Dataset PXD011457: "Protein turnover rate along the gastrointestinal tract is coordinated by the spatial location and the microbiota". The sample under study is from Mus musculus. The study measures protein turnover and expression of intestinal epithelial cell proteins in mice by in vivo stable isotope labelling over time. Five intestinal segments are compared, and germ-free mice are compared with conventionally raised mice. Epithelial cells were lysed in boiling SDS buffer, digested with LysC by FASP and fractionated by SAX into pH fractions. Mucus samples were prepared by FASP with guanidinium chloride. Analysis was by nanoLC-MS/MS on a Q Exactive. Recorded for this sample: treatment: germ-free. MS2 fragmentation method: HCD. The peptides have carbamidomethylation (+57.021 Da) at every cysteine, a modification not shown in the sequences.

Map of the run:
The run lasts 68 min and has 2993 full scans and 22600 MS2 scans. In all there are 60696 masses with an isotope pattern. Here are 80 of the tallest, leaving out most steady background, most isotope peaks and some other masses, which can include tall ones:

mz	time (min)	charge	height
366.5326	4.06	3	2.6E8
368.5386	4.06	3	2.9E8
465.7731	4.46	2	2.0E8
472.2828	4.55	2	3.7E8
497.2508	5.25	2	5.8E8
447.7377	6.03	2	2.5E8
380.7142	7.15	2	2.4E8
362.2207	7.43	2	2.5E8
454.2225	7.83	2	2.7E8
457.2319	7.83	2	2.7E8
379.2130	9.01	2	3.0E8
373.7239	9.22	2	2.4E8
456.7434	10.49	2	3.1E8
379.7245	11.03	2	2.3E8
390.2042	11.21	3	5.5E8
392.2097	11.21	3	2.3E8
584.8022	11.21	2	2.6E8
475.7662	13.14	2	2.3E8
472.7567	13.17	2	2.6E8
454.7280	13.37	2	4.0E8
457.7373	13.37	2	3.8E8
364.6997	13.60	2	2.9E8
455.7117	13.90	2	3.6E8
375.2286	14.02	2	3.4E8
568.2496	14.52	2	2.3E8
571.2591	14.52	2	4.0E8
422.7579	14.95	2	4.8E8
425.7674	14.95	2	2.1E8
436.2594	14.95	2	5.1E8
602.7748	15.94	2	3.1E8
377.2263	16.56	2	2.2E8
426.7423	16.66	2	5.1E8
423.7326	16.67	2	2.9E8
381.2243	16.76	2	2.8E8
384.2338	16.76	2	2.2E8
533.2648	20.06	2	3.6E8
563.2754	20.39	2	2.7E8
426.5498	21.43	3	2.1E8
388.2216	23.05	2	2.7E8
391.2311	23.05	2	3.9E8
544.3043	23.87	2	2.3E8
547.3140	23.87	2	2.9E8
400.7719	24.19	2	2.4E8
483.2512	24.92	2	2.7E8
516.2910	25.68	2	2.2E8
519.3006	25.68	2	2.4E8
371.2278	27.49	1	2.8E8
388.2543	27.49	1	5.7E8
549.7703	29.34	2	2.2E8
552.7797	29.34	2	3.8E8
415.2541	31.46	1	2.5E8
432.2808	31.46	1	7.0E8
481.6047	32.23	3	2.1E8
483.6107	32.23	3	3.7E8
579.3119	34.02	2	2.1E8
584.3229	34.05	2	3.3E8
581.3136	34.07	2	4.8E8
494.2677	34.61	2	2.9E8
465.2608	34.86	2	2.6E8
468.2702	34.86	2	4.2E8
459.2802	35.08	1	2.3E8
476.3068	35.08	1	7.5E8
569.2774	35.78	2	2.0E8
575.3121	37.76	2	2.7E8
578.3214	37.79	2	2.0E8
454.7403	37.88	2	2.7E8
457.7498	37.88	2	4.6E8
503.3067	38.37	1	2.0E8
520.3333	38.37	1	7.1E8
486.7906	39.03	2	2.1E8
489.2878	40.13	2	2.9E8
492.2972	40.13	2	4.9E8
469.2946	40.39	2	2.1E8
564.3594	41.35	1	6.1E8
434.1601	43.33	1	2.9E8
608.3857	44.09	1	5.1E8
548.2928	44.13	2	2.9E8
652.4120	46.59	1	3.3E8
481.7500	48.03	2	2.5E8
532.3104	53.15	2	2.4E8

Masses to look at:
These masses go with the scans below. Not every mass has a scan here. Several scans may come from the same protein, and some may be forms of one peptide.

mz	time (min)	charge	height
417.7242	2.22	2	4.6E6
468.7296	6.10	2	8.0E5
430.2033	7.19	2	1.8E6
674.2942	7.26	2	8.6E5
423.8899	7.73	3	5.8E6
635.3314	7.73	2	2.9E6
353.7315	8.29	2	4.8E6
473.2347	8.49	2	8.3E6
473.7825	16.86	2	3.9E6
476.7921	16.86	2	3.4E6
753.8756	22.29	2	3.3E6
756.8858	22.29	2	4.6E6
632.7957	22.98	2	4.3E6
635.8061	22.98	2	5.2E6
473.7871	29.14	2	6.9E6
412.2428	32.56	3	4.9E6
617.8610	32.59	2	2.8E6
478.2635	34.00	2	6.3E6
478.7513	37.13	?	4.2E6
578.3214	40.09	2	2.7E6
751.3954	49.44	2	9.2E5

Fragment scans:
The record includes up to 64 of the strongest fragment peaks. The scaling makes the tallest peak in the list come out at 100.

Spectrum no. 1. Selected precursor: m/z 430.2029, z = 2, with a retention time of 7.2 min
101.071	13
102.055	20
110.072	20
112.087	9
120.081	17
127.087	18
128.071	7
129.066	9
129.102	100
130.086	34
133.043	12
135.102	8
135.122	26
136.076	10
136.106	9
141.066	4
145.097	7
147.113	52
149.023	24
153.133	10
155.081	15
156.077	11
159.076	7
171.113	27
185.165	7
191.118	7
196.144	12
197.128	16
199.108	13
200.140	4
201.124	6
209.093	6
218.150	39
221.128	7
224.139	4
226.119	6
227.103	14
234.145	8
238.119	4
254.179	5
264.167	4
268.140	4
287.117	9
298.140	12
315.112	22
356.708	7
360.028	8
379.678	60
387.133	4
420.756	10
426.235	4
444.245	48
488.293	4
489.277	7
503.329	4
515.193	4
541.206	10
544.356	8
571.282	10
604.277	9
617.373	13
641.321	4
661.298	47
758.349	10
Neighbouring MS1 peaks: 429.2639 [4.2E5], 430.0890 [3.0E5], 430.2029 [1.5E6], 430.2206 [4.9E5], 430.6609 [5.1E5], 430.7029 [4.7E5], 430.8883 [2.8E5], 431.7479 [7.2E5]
Marked peaks:
mz,ion
147.113,y1 +K
218.150,y2 +A
444.245,y4 +PE
604.277,y5 +C
661.298,y6 +G
758.349,y7 +P
379.678,y7²⁺
199.108,b2 +TP
129.102,y1-H2O
130.086,y1-NH3
200.140,y2-H2O
201.124,y2-NH3
426.235,y4-H2O
238.119,b3-H2O
171.113,a2
298.140,int PEA
315.112,int PGC
387.133,int CPE
541.206,int PGCPE
102.055,imm. E
133.043,imm. C(cam)
Matches:
* TPGCPEAK	confident
From: Breast carcinoma-amplified sequence 1 homolog (Bcas1, Q80YN3)

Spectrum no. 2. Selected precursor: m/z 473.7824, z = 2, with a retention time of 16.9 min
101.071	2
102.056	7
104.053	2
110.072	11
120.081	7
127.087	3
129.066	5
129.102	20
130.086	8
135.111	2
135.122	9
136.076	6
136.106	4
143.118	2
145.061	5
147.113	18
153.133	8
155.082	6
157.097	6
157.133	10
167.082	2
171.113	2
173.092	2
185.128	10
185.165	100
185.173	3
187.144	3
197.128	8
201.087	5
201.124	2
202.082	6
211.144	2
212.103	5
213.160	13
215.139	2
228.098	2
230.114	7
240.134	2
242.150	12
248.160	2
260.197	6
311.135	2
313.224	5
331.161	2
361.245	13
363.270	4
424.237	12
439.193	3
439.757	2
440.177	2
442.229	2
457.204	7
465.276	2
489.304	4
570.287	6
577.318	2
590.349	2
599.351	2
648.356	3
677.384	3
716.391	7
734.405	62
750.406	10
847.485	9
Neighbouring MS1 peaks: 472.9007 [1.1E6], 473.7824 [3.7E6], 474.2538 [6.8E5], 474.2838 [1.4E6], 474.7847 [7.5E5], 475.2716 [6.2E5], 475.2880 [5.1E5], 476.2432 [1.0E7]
Marked peaks:
mz,ion
147.113,y1 +K
260.197,y2 +I
361.245,y3 +T
489.304,y4 +Q
590.349,y5 +T
677.384,y6 +S
734.405,y7 +G
847.485,y8 +I
213.160,b2 +VI
129.102,y1-H2O
130.086,y1-NH3
716.391,y7-H2O
185.165,a2
143.118,int IG-CO
145.061,int GS
171.113,int IG
187.144,int TI-CO
197.128,int TI-H2O
212.103,int TQ-H2O
215.139,int TI
230.114,int TQ
331.161,int TQT
101.071,imm. Q
Matches:
* VIGSTQTIK	confident
From: Carboxylic ester hydrolase (Ces2g, E9PV38)

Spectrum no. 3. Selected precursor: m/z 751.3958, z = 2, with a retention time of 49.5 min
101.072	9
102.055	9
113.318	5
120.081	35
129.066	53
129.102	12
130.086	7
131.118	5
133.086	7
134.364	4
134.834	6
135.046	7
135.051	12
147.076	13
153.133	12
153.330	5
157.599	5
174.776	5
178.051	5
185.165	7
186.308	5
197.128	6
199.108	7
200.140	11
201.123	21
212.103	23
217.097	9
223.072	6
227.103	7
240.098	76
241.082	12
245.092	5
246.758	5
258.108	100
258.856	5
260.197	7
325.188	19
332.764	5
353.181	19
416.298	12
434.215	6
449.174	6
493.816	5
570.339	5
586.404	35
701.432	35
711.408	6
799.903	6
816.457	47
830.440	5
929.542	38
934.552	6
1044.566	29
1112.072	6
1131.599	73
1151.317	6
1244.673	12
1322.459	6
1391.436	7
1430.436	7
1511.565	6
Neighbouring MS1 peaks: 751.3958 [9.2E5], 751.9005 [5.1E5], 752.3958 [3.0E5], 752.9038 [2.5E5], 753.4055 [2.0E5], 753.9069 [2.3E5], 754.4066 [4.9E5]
Marked peaks:
mz,ion
260.197,y2 +KL
416.298,y3 +R
586.404,y5 +AV
701.432,y6 +D
816.457,y7 +D
929.542,y8 +I
1044.566,y9 +D
1131.599,y10 +S
1244.673,y11 +I
258.108,b2 +EQ
240.098,b2-H2O
241.082,b2-NH3
353.181,b3-H2O
102.055,a1
201.123,int IS
101.072,imm. Q
Matches:
* EQISDIDDAVRKL	confident
From: Activated RNA polymerase II transcriptional coactivator p15 (Sub1, P11031)

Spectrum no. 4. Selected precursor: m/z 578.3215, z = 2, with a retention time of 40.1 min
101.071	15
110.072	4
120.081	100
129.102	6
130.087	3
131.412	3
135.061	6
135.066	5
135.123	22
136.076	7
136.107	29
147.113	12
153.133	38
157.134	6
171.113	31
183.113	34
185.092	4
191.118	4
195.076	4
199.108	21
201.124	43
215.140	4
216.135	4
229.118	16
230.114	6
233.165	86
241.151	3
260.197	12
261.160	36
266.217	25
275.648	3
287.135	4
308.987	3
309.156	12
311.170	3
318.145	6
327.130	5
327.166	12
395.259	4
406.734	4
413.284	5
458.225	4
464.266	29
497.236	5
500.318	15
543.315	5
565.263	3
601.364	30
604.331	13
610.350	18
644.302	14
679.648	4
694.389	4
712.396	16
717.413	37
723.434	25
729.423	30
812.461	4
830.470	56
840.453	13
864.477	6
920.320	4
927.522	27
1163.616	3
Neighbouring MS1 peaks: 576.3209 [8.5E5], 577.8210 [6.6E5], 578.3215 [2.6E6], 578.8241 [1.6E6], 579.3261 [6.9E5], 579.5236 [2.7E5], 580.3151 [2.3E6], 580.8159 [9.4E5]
Marked peaks:
mz,ion
153.133,y1 +K(+6)
266.217,y2 +L
413.284,y3 +F
500.318,y4 +S
601.364,y5 +T
729.423,y6 +Q
830.470,y7 +T
927.522,y8 +P
464.266,y8²⁺
229.118,b2 +LD
135.123,y1-H2O
136.107,y1-NH3
712.396,y6-NH3
812.461,y7-H2O
406.734,y7-H2O²⁺
201.124,a2
171.113,int PT-CO
199.108,int PT
230.114,int TQ
233.165,int FL-CO
261.160,int FL
309.156,int PTQ-H2O
327.166,int PTQ
101.071,imm. Q
120.081,imm. F
Matches:
* LDPTQTSFLK(+6)	confident
From: Protein NDRG2 (Ndrg2, Q9QYG0)

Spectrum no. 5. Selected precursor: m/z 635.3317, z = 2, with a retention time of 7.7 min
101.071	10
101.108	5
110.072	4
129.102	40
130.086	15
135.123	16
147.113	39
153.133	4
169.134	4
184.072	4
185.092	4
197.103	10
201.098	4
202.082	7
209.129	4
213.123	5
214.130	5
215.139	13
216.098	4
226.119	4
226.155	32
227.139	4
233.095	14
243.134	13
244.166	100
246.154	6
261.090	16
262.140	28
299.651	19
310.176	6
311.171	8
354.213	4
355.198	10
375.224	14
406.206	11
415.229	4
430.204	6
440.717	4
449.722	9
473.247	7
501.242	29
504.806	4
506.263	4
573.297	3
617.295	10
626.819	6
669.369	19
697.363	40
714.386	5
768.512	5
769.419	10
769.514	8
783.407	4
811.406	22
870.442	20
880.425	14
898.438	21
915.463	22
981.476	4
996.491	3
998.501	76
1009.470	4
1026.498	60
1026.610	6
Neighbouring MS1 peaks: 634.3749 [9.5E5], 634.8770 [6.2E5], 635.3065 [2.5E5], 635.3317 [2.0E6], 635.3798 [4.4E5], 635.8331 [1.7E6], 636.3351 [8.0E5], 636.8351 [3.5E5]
Marked peaks:
mz,ion
147.113,y1 +K
244.166,y2 +P
573.297,y5 +NSQ
769.419,y7 +PV
214.130,b2 +GR
430.204,b4 +ES
501.242,b5 +A
299.651,b6²⁺ +P
697.363,b7 +V
811.406,b8 +N
406.206,b8²⁺
898.438,b9 +S
449.722,b9²⁺
1026.498,b10 +Q
129.102,y1-H2O
130.086,y1-NH3
226.155,y2-H2O
227.139,y2-NH3
354.213,y3-H2O
355.198,y3-NH3
197.103,b2-NH3
880.425,b9-H2O
440.717,b9-H2O²⁺
1009.470,b10-NH3
473.247,a5
669.369,a7
783.407,a8
870.442,a9
998.501,a10
626.819,p-NH3²⁺
184.072,int NS-H2O
202.082,int NS
216.098,int SQ
226.119,int QP
311.171,int PVN
101.071,imm. Q
101.108,imm. K
Matches:
* GRESAPVNSQPK	confident
From: Breast carcinoma-amplified sequence 1 homolog (Bcas1, Q80YN3)

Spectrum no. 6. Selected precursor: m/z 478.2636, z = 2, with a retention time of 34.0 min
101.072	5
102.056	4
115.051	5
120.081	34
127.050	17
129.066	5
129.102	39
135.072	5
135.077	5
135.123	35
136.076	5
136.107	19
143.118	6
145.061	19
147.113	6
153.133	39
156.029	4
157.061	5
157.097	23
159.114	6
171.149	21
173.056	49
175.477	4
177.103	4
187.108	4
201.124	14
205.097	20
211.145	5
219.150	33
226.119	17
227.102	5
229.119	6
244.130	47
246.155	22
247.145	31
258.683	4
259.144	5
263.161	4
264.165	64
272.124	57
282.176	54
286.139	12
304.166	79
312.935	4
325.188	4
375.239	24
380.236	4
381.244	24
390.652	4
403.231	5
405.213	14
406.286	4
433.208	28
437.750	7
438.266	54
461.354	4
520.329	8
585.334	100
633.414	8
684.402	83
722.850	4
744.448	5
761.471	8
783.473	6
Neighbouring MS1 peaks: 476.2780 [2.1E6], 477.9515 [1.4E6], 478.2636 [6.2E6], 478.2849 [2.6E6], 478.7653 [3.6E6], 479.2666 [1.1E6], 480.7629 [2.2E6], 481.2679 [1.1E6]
Marked peaks:
mz,ion
153.133,y1 +K(+6)
282.176,y2 +E
381.244,y3 +V
438.266,y4 +G
585.334,y5 +F
684.402,y6 +V
783.473,y7 +V
173.056,b2 +DG
272.124,b3 +V
135.123,y1-H2O
136.107,y1-NH3
264.165,y2-H2O
145.061,a2
244.130,a3
129.102,int GV-CO
157.097,int GV
177.103,int FG-CO
201.124,int VE-CO
205.097,int FG
219.150,int VF-CO
229.119,int VE
247.145,int VF
286.139,int GVE
304.166,int VFG
403.231,int GVVF
433.208,int FGVE
102.056,imm. E
120.081,imm. F
Matches:
* DGVVFGVEK(+6)	confident
From: Proteasome subunit alpha type-3 (Psma3, O70435)

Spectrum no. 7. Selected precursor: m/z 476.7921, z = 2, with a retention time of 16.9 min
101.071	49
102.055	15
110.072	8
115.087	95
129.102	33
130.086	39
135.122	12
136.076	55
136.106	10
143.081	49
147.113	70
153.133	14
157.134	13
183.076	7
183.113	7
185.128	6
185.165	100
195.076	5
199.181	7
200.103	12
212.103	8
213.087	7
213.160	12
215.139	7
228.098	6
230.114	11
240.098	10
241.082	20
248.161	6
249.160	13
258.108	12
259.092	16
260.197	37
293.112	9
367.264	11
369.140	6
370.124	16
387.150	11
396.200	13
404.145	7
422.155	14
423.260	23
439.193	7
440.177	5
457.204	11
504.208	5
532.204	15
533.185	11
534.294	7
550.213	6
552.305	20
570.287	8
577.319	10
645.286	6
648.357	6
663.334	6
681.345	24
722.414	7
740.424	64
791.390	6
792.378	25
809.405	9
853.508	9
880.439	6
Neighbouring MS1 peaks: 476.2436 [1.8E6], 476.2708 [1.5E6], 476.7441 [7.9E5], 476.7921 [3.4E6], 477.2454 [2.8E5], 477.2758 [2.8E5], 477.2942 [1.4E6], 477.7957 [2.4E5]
Relative to scan 2, the neutral mass is about 6.02 Da heavier. Recurring here: scan 2's b2. Shifted by that mass: scan 2's y1 to 153.133, y3 to 367.264, y7 to 740.424, y8 to 853.508.
Marked peaks:
mz,ion
153.133,y1 +K(+6)
367.264,y3 +TI
740.424,y7
853.508,y8 +I
213.160,b2 +VI
135.122,y1-H2O
136.106,y1-NH3
722.414,y7-H2O
185.165,a2
101.071,imm. Q
Matches:
* VIGSTQTIK(+6)	leaning
From: Carboxylic ester hydrolase (Ces2g, E9PV38), if the peptide is right

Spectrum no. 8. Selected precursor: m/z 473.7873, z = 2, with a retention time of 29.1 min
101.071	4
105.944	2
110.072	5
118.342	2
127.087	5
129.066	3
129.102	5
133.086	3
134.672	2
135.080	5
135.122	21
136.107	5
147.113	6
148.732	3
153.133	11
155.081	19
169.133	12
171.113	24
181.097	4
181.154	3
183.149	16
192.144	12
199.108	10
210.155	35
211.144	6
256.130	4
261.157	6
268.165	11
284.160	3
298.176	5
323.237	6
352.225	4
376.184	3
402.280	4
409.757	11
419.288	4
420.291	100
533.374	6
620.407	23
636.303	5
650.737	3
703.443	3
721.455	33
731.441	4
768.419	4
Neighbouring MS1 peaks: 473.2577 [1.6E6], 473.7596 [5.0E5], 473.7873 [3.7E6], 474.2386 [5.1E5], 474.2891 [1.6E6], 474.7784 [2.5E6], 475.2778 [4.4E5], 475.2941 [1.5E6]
Marked peaks:
mz,ion
153.133,y1 +K(+6)
210.155,y2 +G
323.237,y3 +L
420.291,y4 +P
533.374,y5 +L
620.407,y6 +S
721.455,y7 +T
409.757,y8²⁺ +P
129.066,b2 +AG
135.122,y1-H2O
136.107,y1-NH3
192.144,y2-H2O
402.280,y4-H2O
703.443,y7-H2O
352.225,y7-H2O²⁺
101.071,a2
127.087,int GP-CO
155.081,int GP
171.113,int LG
181.097,int PT-H2O
183.149,int LP-CO
199.108,int PT
211.144,int LP
256.130,int GPT
268.165,int PLG
298.176,int SLP
Matches:
* AGPTSLPLGK(+6)	confident
From: Breast carcinoma-amplified sequence 1 homolog (Bcas1, Q80YN3)

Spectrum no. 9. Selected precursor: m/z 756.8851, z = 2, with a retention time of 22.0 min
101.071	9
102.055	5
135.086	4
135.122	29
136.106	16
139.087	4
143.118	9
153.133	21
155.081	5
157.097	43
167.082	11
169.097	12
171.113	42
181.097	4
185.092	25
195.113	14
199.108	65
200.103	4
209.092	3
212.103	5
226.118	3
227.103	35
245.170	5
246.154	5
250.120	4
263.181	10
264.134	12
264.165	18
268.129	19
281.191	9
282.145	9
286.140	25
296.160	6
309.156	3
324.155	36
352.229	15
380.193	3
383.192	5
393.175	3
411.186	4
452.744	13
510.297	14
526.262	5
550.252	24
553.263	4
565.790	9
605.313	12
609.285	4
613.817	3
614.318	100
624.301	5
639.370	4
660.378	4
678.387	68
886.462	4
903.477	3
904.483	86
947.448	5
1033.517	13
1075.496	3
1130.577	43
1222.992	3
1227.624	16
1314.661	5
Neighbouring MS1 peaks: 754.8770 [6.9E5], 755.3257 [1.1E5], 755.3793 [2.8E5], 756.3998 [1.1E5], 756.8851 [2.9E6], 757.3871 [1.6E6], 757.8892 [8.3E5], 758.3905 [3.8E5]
Marked peaks:
mz,ion
153.133,y1 +K(+6)
281.191,y2 +Q
352.229,y3 +A
510.297,y5 +GT
678.387,y7 +PA
904.483,y9 +PE
452.744,y9²⁺
1033.517,y10 +E
1130.577,y11 +P
565.790,y11²⁺
1227.624,y12 +P
614.318,y12²⁺
1314.661,y13 +S
199.108,b2 +TP
286.140,b3 +S
383.192,b4 +P
609.285,b6 +PE
135.122,y1-H2O
136.106,y1-NH3
263.181,y2-H2O
264.165,y2-NH3
660.378,y7-H2O
605.313,y12-H2O²⁺
181.097,b2-H2O
268.129,b3-H2O
171.113,a2
157.097,int PS-CO
167.082,int PS-H2O
169.097,int PA
185.092,int PS
195.113,int PP
200.103,int AQ
209.092,int PE-H2O
226.118,int PAG
227.103,int PE
264.134,int PSP-H2O
282.145,int PSP
324.155,int PPE
411.186,int SPPE
526.262,int PAGTAQ
550.252,int PPEPE
553.263,int PEPAGT
101.071,imm. Q
102.055,imm. E
Matches:
* TPSPPEPEPAGTAQK(+6)	confident
From: Breast carcinoma-amplified sequence 1 homolog (Bcas1, Q80YN3)

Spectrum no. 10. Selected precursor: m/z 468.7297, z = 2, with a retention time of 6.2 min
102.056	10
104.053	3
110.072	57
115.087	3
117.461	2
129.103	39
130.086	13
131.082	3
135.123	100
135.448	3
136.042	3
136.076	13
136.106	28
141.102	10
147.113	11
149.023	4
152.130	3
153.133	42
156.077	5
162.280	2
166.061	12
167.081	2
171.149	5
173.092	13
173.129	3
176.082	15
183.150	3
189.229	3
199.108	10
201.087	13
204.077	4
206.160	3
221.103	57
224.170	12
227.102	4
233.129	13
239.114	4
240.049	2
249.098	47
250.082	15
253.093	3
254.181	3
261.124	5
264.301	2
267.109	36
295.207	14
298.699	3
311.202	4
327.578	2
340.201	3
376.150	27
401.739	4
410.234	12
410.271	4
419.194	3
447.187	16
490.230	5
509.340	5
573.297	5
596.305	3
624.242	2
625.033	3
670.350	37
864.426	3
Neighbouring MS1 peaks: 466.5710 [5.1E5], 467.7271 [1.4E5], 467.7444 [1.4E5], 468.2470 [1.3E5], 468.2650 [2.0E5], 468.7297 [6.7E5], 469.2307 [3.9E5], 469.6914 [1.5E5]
Marked peaks:
mz,ion
153.133,y1 +K(+6)
224.170,y2 +A
295.207,y3 +A
410.234,y4 +D
573.297,y5 +Y
670.350,y6 +P
267.109,b2 +EH
135.123,y1-H2O
136.106,y1-NH3
206.160,y2-H2O
249.098,b2-H2O
624.242,b5-H2O
102.056,a1
239.114,a2
233.129,int PY-CO
261.124,int PY
376.150,int PYD
447.187,int PYDA
110.072,imm. H
136.076,imm. Y
Matches:
* EHPYDAAK(+6)	confident
From: V-type proton ATPase subunit F (Atp6v1f, Q9D1K2)

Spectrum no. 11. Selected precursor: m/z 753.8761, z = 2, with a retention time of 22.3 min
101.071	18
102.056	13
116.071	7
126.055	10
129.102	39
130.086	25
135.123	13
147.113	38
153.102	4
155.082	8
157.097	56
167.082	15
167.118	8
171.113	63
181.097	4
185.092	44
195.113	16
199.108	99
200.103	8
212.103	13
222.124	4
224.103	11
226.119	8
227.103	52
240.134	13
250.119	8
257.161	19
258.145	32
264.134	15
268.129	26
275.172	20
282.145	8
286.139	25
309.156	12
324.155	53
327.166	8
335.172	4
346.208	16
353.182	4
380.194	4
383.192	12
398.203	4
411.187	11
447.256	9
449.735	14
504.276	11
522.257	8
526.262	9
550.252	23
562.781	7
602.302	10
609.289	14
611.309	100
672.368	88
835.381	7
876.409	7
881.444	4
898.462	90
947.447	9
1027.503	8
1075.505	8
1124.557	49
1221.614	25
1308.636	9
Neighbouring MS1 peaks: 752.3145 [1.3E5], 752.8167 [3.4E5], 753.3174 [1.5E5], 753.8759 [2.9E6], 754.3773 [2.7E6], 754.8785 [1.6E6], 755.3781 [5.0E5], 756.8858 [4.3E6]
Compared with scan 9, the neutral mass is about 6.02 Da lighter. The peaks in common include that scan's b2, b3, b4 and b6. Shifted by that mass: scan 9's y1 to 147.113, y2 to 275.172, y3 to 346.208, y5 to 504.276, y7 to 672.368.
Marked peaks:
mz,ion
147.113,y1 +K
275.172,y2 +Q
346.208,y3 +A
447.256,y4 +T
504.276,y5 +G
672.368,y7 +PA
898.462,y9 +PE
449.735,y9²⁺
1027.503,y10 +E
1124.557,y11 +P
562.781,y11²⁺
1221.614,y12 +P
611.309,y12²⁺
1308.636,y13 +S
199.108,b2 +TP
286.139,b3 +S
383.192,b4 +P
609.289,b6 +PE
835.381,b8 +PE
129.102,y1-H2O
130.086,y1-NH3
257.161,y2-H2O
881.444,y9-NH3
602.302,y12-H2O²⁺
181.097,b2-H2O
268.129,b3-H2O
171.113,a2
258.145,a3
157.097,int PS-CO
167.082,int PS-H2O
167.118,int PP-CO
185.092,int PS
195.113,int PP
200.103,int AQ
226.119,int PAG
227.103,int PE
264.134,int PSP-H2O
282.145,int PSP
324.155,int PPE
327.166,int PAGT
398.203,int PAGTA
411.187,int SPPE
526.262,int PAGTAQ
550.252,int PPEPE
101.071,imm. Q
102.056,imm. E
Matches:
* TPSPPEPEPAGTAQK	confident
From: Breast carcinoma-amplified sequence 1 homolog (Bcas1, Q80YN3)

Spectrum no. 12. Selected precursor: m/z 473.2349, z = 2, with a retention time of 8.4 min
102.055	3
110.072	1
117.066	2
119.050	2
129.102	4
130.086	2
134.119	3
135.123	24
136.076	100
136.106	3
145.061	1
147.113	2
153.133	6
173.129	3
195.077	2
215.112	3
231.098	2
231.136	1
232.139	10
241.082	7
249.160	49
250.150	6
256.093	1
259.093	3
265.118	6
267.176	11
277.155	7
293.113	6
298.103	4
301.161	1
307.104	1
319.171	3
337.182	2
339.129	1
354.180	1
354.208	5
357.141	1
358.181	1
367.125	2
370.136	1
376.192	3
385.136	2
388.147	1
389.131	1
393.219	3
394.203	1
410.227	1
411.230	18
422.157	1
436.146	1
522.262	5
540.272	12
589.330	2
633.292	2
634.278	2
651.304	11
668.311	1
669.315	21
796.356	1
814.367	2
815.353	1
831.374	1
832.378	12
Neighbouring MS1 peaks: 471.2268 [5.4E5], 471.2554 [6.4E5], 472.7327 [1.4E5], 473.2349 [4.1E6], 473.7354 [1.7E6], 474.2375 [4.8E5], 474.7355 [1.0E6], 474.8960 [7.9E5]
Marked peaks:
mz,ion
153.133,y1 +K(+6)
267.176,y2 +N
354.208,y3 +S
411.230,y4 +G
540.272,y5 +E
669.315,y6 +E
832.378,y7 +Y
277.155,b2 +LY
135.123,y1-H2O
136.106,y1-NH3
250.150,y2-NH3
337.182,y3-NH3
393.219,y4-H2O
394.203,y4-NH3
522.262,y5-H2O
651.304,y6-H2O
814.367,y7-H2O
815.353,y7-NH3
249.160,a2
117.066,int GS-CO
145.061,int GS
231.098,int EE-CO
241.082,int EE-H2O
259.093,int EE
265.118,int YE-CO
293.113,int YE
388.147,int EGSN
422.157,int YEE
102.055,imm. E
136.076,imm. Y
Matches:
* LYEEGSNK(+6)	confident
From: Proteasome subunit alpha type-3 (Psma3, O70435)

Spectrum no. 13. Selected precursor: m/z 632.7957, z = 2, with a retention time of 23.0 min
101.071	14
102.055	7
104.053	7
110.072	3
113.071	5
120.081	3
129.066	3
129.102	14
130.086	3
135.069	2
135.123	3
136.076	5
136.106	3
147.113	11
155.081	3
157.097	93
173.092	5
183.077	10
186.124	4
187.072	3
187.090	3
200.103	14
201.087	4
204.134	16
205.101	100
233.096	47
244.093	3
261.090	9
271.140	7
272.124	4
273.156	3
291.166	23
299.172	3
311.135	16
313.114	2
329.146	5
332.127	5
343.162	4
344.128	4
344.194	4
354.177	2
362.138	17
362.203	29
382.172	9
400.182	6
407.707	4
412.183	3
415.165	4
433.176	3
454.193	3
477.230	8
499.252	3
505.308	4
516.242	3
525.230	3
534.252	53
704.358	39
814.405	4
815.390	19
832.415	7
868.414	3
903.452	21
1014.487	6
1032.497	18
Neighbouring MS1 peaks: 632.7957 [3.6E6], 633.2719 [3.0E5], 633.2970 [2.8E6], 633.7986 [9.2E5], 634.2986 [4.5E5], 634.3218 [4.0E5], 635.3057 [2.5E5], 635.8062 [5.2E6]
Marked peaks:
mz,ion
147.113,y1 +K
204.134,y2 +G
291.166,y3 +S
362.203,y4 +A
477.230,y5 +D
534.252,y6 +G
704.358,y8 +AV
832.415,y9 +Q
903.452,y10 +A
1032.497,y11 +E
233.096,b2 +TM
362.138,b3 +E
433.176,b4 +A
129.102,y1-H2O
130.086,y1-NH3
186.124,y2-H2O
273.156,y3-H2O
344.194,y4-H2O
516.242,y6-H2O
814.405,y9-H2O
815.390,y9-NH3
407.707,y9-H2O²⁺
1014.487,y11-H2O
344.128,b3-H2O
415.165,b4-H2O
205.101,a2
157.097,int VG
173.092,int EA-CO
183.077,int EA-H2O
187.072,int DA
200.103,int AQ
201.087,int EA
244.093,int GDA
261.090,int ME
271.140,int AQA
272.124,int VGD
299.172,int QAV
311.135,int EAQ-H2O
329.146,int EAQ
332.127,int MEA
343.162,int AVGD
400.182,int EAQA
101.071,imm. Q
102.055,imm. E
104.053,imm. M
Matches:
* TMEAQAVGDASGK	confident
From: Breast carcinoma-amplified sequence 1 homolog (Bcas1, Q80YN3)

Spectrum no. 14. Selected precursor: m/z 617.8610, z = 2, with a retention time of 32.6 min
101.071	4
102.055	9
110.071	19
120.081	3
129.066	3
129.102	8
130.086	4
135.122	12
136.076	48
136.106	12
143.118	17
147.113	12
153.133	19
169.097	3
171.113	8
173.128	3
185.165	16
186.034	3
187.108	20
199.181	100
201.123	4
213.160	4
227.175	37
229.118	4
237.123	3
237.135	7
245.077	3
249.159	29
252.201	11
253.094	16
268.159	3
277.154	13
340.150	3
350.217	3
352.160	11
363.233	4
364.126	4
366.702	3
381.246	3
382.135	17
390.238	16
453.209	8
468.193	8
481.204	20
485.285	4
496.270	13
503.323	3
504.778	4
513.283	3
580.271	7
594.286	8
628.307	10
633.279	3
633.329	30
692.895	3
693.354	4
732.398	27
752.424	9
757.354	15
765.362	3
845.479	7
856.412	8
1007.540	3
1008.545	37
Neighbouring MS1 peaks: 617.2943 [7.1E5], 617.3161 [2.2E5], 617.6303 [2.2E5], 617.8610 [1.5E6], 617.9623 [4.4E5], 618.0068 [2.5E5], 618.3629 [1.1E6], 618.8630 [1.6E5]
Marked peaks:
mz,ion
153.133,y1 +K(+6)
252.201,y2 +V
381.246,y3 +E
496.270,y4 +D
633.329,y5 +H
732.398,y6 +V
366.702,y6²⁺
845.479,y7 +I
1008.545,y8 +Y
504.778,y8²⁺
227.175,b2 +II
390.238,b3 +Y
503.323,b4 +I
135.122,y1-H2O
136.106,y1-NH3
363.233,y3-H2O
199.181,a2
185.165,int IV-CO
201.123,int EV-CO
213.160,int IV
229.118,int EV
237.135,int VH
245.077,int DE
249.159,int IY-CO
253.094,int HD
277.154,int IY
350.217,int IVH
352.160,int VHD
364.126,int HDE-H2O
382.135,int HDE
481.204,int VHDE
513.283,int YIVH
102.055,imm. E
110.071,imm. H
136.076,imm. Y
Matches:
* IIYIVHDEVK(+6)	confident
From: Proteasome subunit alpha type-3 (Psma3, O70435)

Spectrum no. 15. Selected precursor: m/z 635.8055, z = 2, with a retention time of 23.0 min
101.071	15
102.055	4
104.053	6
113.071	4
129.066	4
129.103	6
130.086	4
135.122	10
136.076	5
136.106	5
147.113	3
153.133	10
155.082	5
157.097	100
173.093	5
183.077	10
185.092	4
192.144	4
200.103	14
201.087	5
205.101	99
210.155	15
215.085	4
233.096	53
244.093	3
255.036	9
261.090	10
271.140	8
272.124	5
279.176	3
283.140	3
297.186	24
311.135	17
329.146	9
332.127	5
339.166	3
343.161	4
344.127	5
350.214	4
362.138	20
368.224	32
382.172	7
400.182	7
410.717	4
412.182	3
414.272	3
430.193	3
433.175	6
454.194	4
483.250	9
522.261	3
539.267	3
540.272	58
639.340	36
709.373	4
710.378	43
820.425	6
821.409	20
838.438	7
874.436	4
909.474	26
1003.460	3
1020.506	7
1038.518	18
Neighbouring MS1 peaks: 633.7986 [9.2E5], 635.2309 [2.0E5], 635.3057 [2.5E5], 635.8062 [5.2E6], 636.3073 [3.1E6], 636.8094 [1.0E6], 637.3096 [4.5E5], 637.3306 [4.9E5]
Compared with scan 13, this peptide measures about 6.02 Da heavier. Recurring here: that scan's b2, b3 and b4. Moved by the same mass: that scan's y1 to 153.133, y2 to 210.155, y3 to 297.186, y4 to 368.224, y5 to 483.250.
Marked peaks:
mz,ion
153.133,y1 +K(+6)
210.155,y2 +G
297.186,y3 +S
368.224,y4 +A
483.250,y5 +D
540.272,y6 +G
639.340,y7 +V
710.378,y8 +A
838.438,y9 +Q
909.474,y10 +A
1038.518,y11 +E
233.096,b2 +TM
362.138,b3 +E
433.175,b4 +A
135.122,y1-H2O
136.106,y1-NH3
192.144,y2-H2O
279.176,y3-H2O
350.214,y4-H2O
522.261,y6-H2O
820.425,y9-H2O
821.409,y9-NH3
410.717,y9-H2O²⁺
1020.506,y11-H2O
215.085,b2-H2O
344.127,b3-H2O
205.101,a2
129.103,int VG-CO
157.097,int VG
173.093,int EA-CO
183.077,int EA-H2O
200.103,int AQ
201.087,int EA
244.093,int GDA
261.090,int ME
271.140,int AQA
272.124,int VGD
311.135,int EAQ-H2O
329.146,int EAQ
332.127,int MEA
343.161,int AVGD
400.182,int EAQA
101.071,imm. Q
102.055,imm. E
104.053,imm. M
Matches:
* TMEAQAVGDASGK(+6)	confident
From: Breast carcinoma-amplified sequence 1 homolog (Bcas1, Q80YN3)

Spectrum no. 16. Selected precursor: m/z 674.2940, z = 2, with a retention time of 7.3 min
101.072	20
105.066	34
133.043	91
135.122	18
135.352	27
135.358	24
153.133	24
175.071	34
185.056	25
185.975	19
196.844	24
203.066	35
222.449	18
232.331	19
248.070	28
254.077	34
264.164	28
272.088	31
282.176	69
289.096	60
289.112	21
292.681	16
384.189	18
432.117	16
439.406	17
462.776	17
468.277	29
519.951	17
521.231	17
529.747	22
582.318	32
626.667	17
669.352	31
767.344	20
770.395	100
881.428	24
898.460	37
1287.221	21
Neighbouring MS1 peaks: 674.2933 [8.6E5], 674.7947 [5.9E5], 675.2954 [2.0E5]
Marked peaks:
mz,ion
153.133,y1 +K(+6)
282.176,y2 +E
468.277,y4 +SV
582.318,y5 +N
669.352,y6 +S
770.395,y7 +T
898.460,y8 +Q
529.747,y9²⁺ +C
203.066,b2 +DS
135.122,y1-H2O
264.164,y2-H2O
881.428,y8-NH3
521.231,y9-NH3²⁺
185.056,b2-H2O
272.088,b3-H2O
432.117,b4-H2O
175.071,a2
248.070,int SC
289.096,int CQ
289.112,int SNS
101.072,imm. Q
133.043,imm. C(cam)
Matches:
* DSSCQTSNSVEK(+6)	confident
From: Breast carcinoma-amplified sequence 1 homolog (Bcas1, Q80YN3)

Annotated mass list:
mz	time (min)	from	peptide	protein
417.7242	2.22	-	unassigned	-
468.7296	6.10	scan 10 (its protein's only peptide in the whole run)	EHPYDAAK(+6)	Atp6v1f (rests on one peptide)
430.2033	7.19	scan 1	TPGCPEAK	Bcas1
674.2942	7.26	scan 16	DSSCQTSNSVEK(+6)	Bcas1
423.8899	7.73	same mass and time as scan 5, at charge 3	GRESAPVNSQPK	Bcas1
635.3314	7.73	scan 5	GRESAPVNSQPK	Bcas1
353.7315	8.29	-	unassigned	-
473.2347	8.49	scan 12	LYEEGSNK(+6)	Psma3
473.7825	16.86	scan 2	VIGSTQTIK	Ces2g
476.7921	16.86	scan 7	VIGSTQTIK(+6) (uncertain)	Ces2g, if the peptide is right
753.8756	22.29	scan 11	TPSPPEPEPAGTAQK	Bcas1
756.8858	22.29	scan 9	TPSPPEPEPAGTAQK(+6)	Bcas1
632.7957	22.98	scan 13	TMEAQAVGDASGK	Bcas1
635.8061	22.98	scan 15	TMEAQAVGDASGK(+6)	Bcas1
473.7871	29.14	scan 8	AGPTSLPLGK(+6)	Bcas1
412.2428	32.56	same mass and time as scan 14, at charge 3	IIYIVHDEVK(+6)	Psma3
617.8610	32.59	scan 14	IIYIVHDEVK(+6)	Psma3
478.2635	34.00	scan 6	DGVVFGVEK(+6)	Psma3
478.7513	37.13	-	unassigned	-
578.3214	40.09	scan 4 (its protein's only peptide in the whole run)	LDPTQTSFLK(+6)	Ndrg2 (rests on one peptide)
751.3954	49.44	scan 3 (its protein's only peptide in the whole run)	EQISDIDDAVRKL	Sub1 (rests on one peptide)

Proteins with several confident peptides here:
- Scans 1, 5, 8, 9, 11, 13, 15 and 16: 6 peptides of Breast carcinoma-amplified sequence 1 homolog (Bcas1, Q80YN3). These scans cover residues 69-81, 156-163, 203-214, 410-419 and 511-537 of its 633 residues.
- Scans 6, 12 and 14: 3 peptides of Proteasome subunit alpha type-3 (Psma3, O70435). These scans cover residues 44-52, 58-65 and 197-206 of its 255 residues.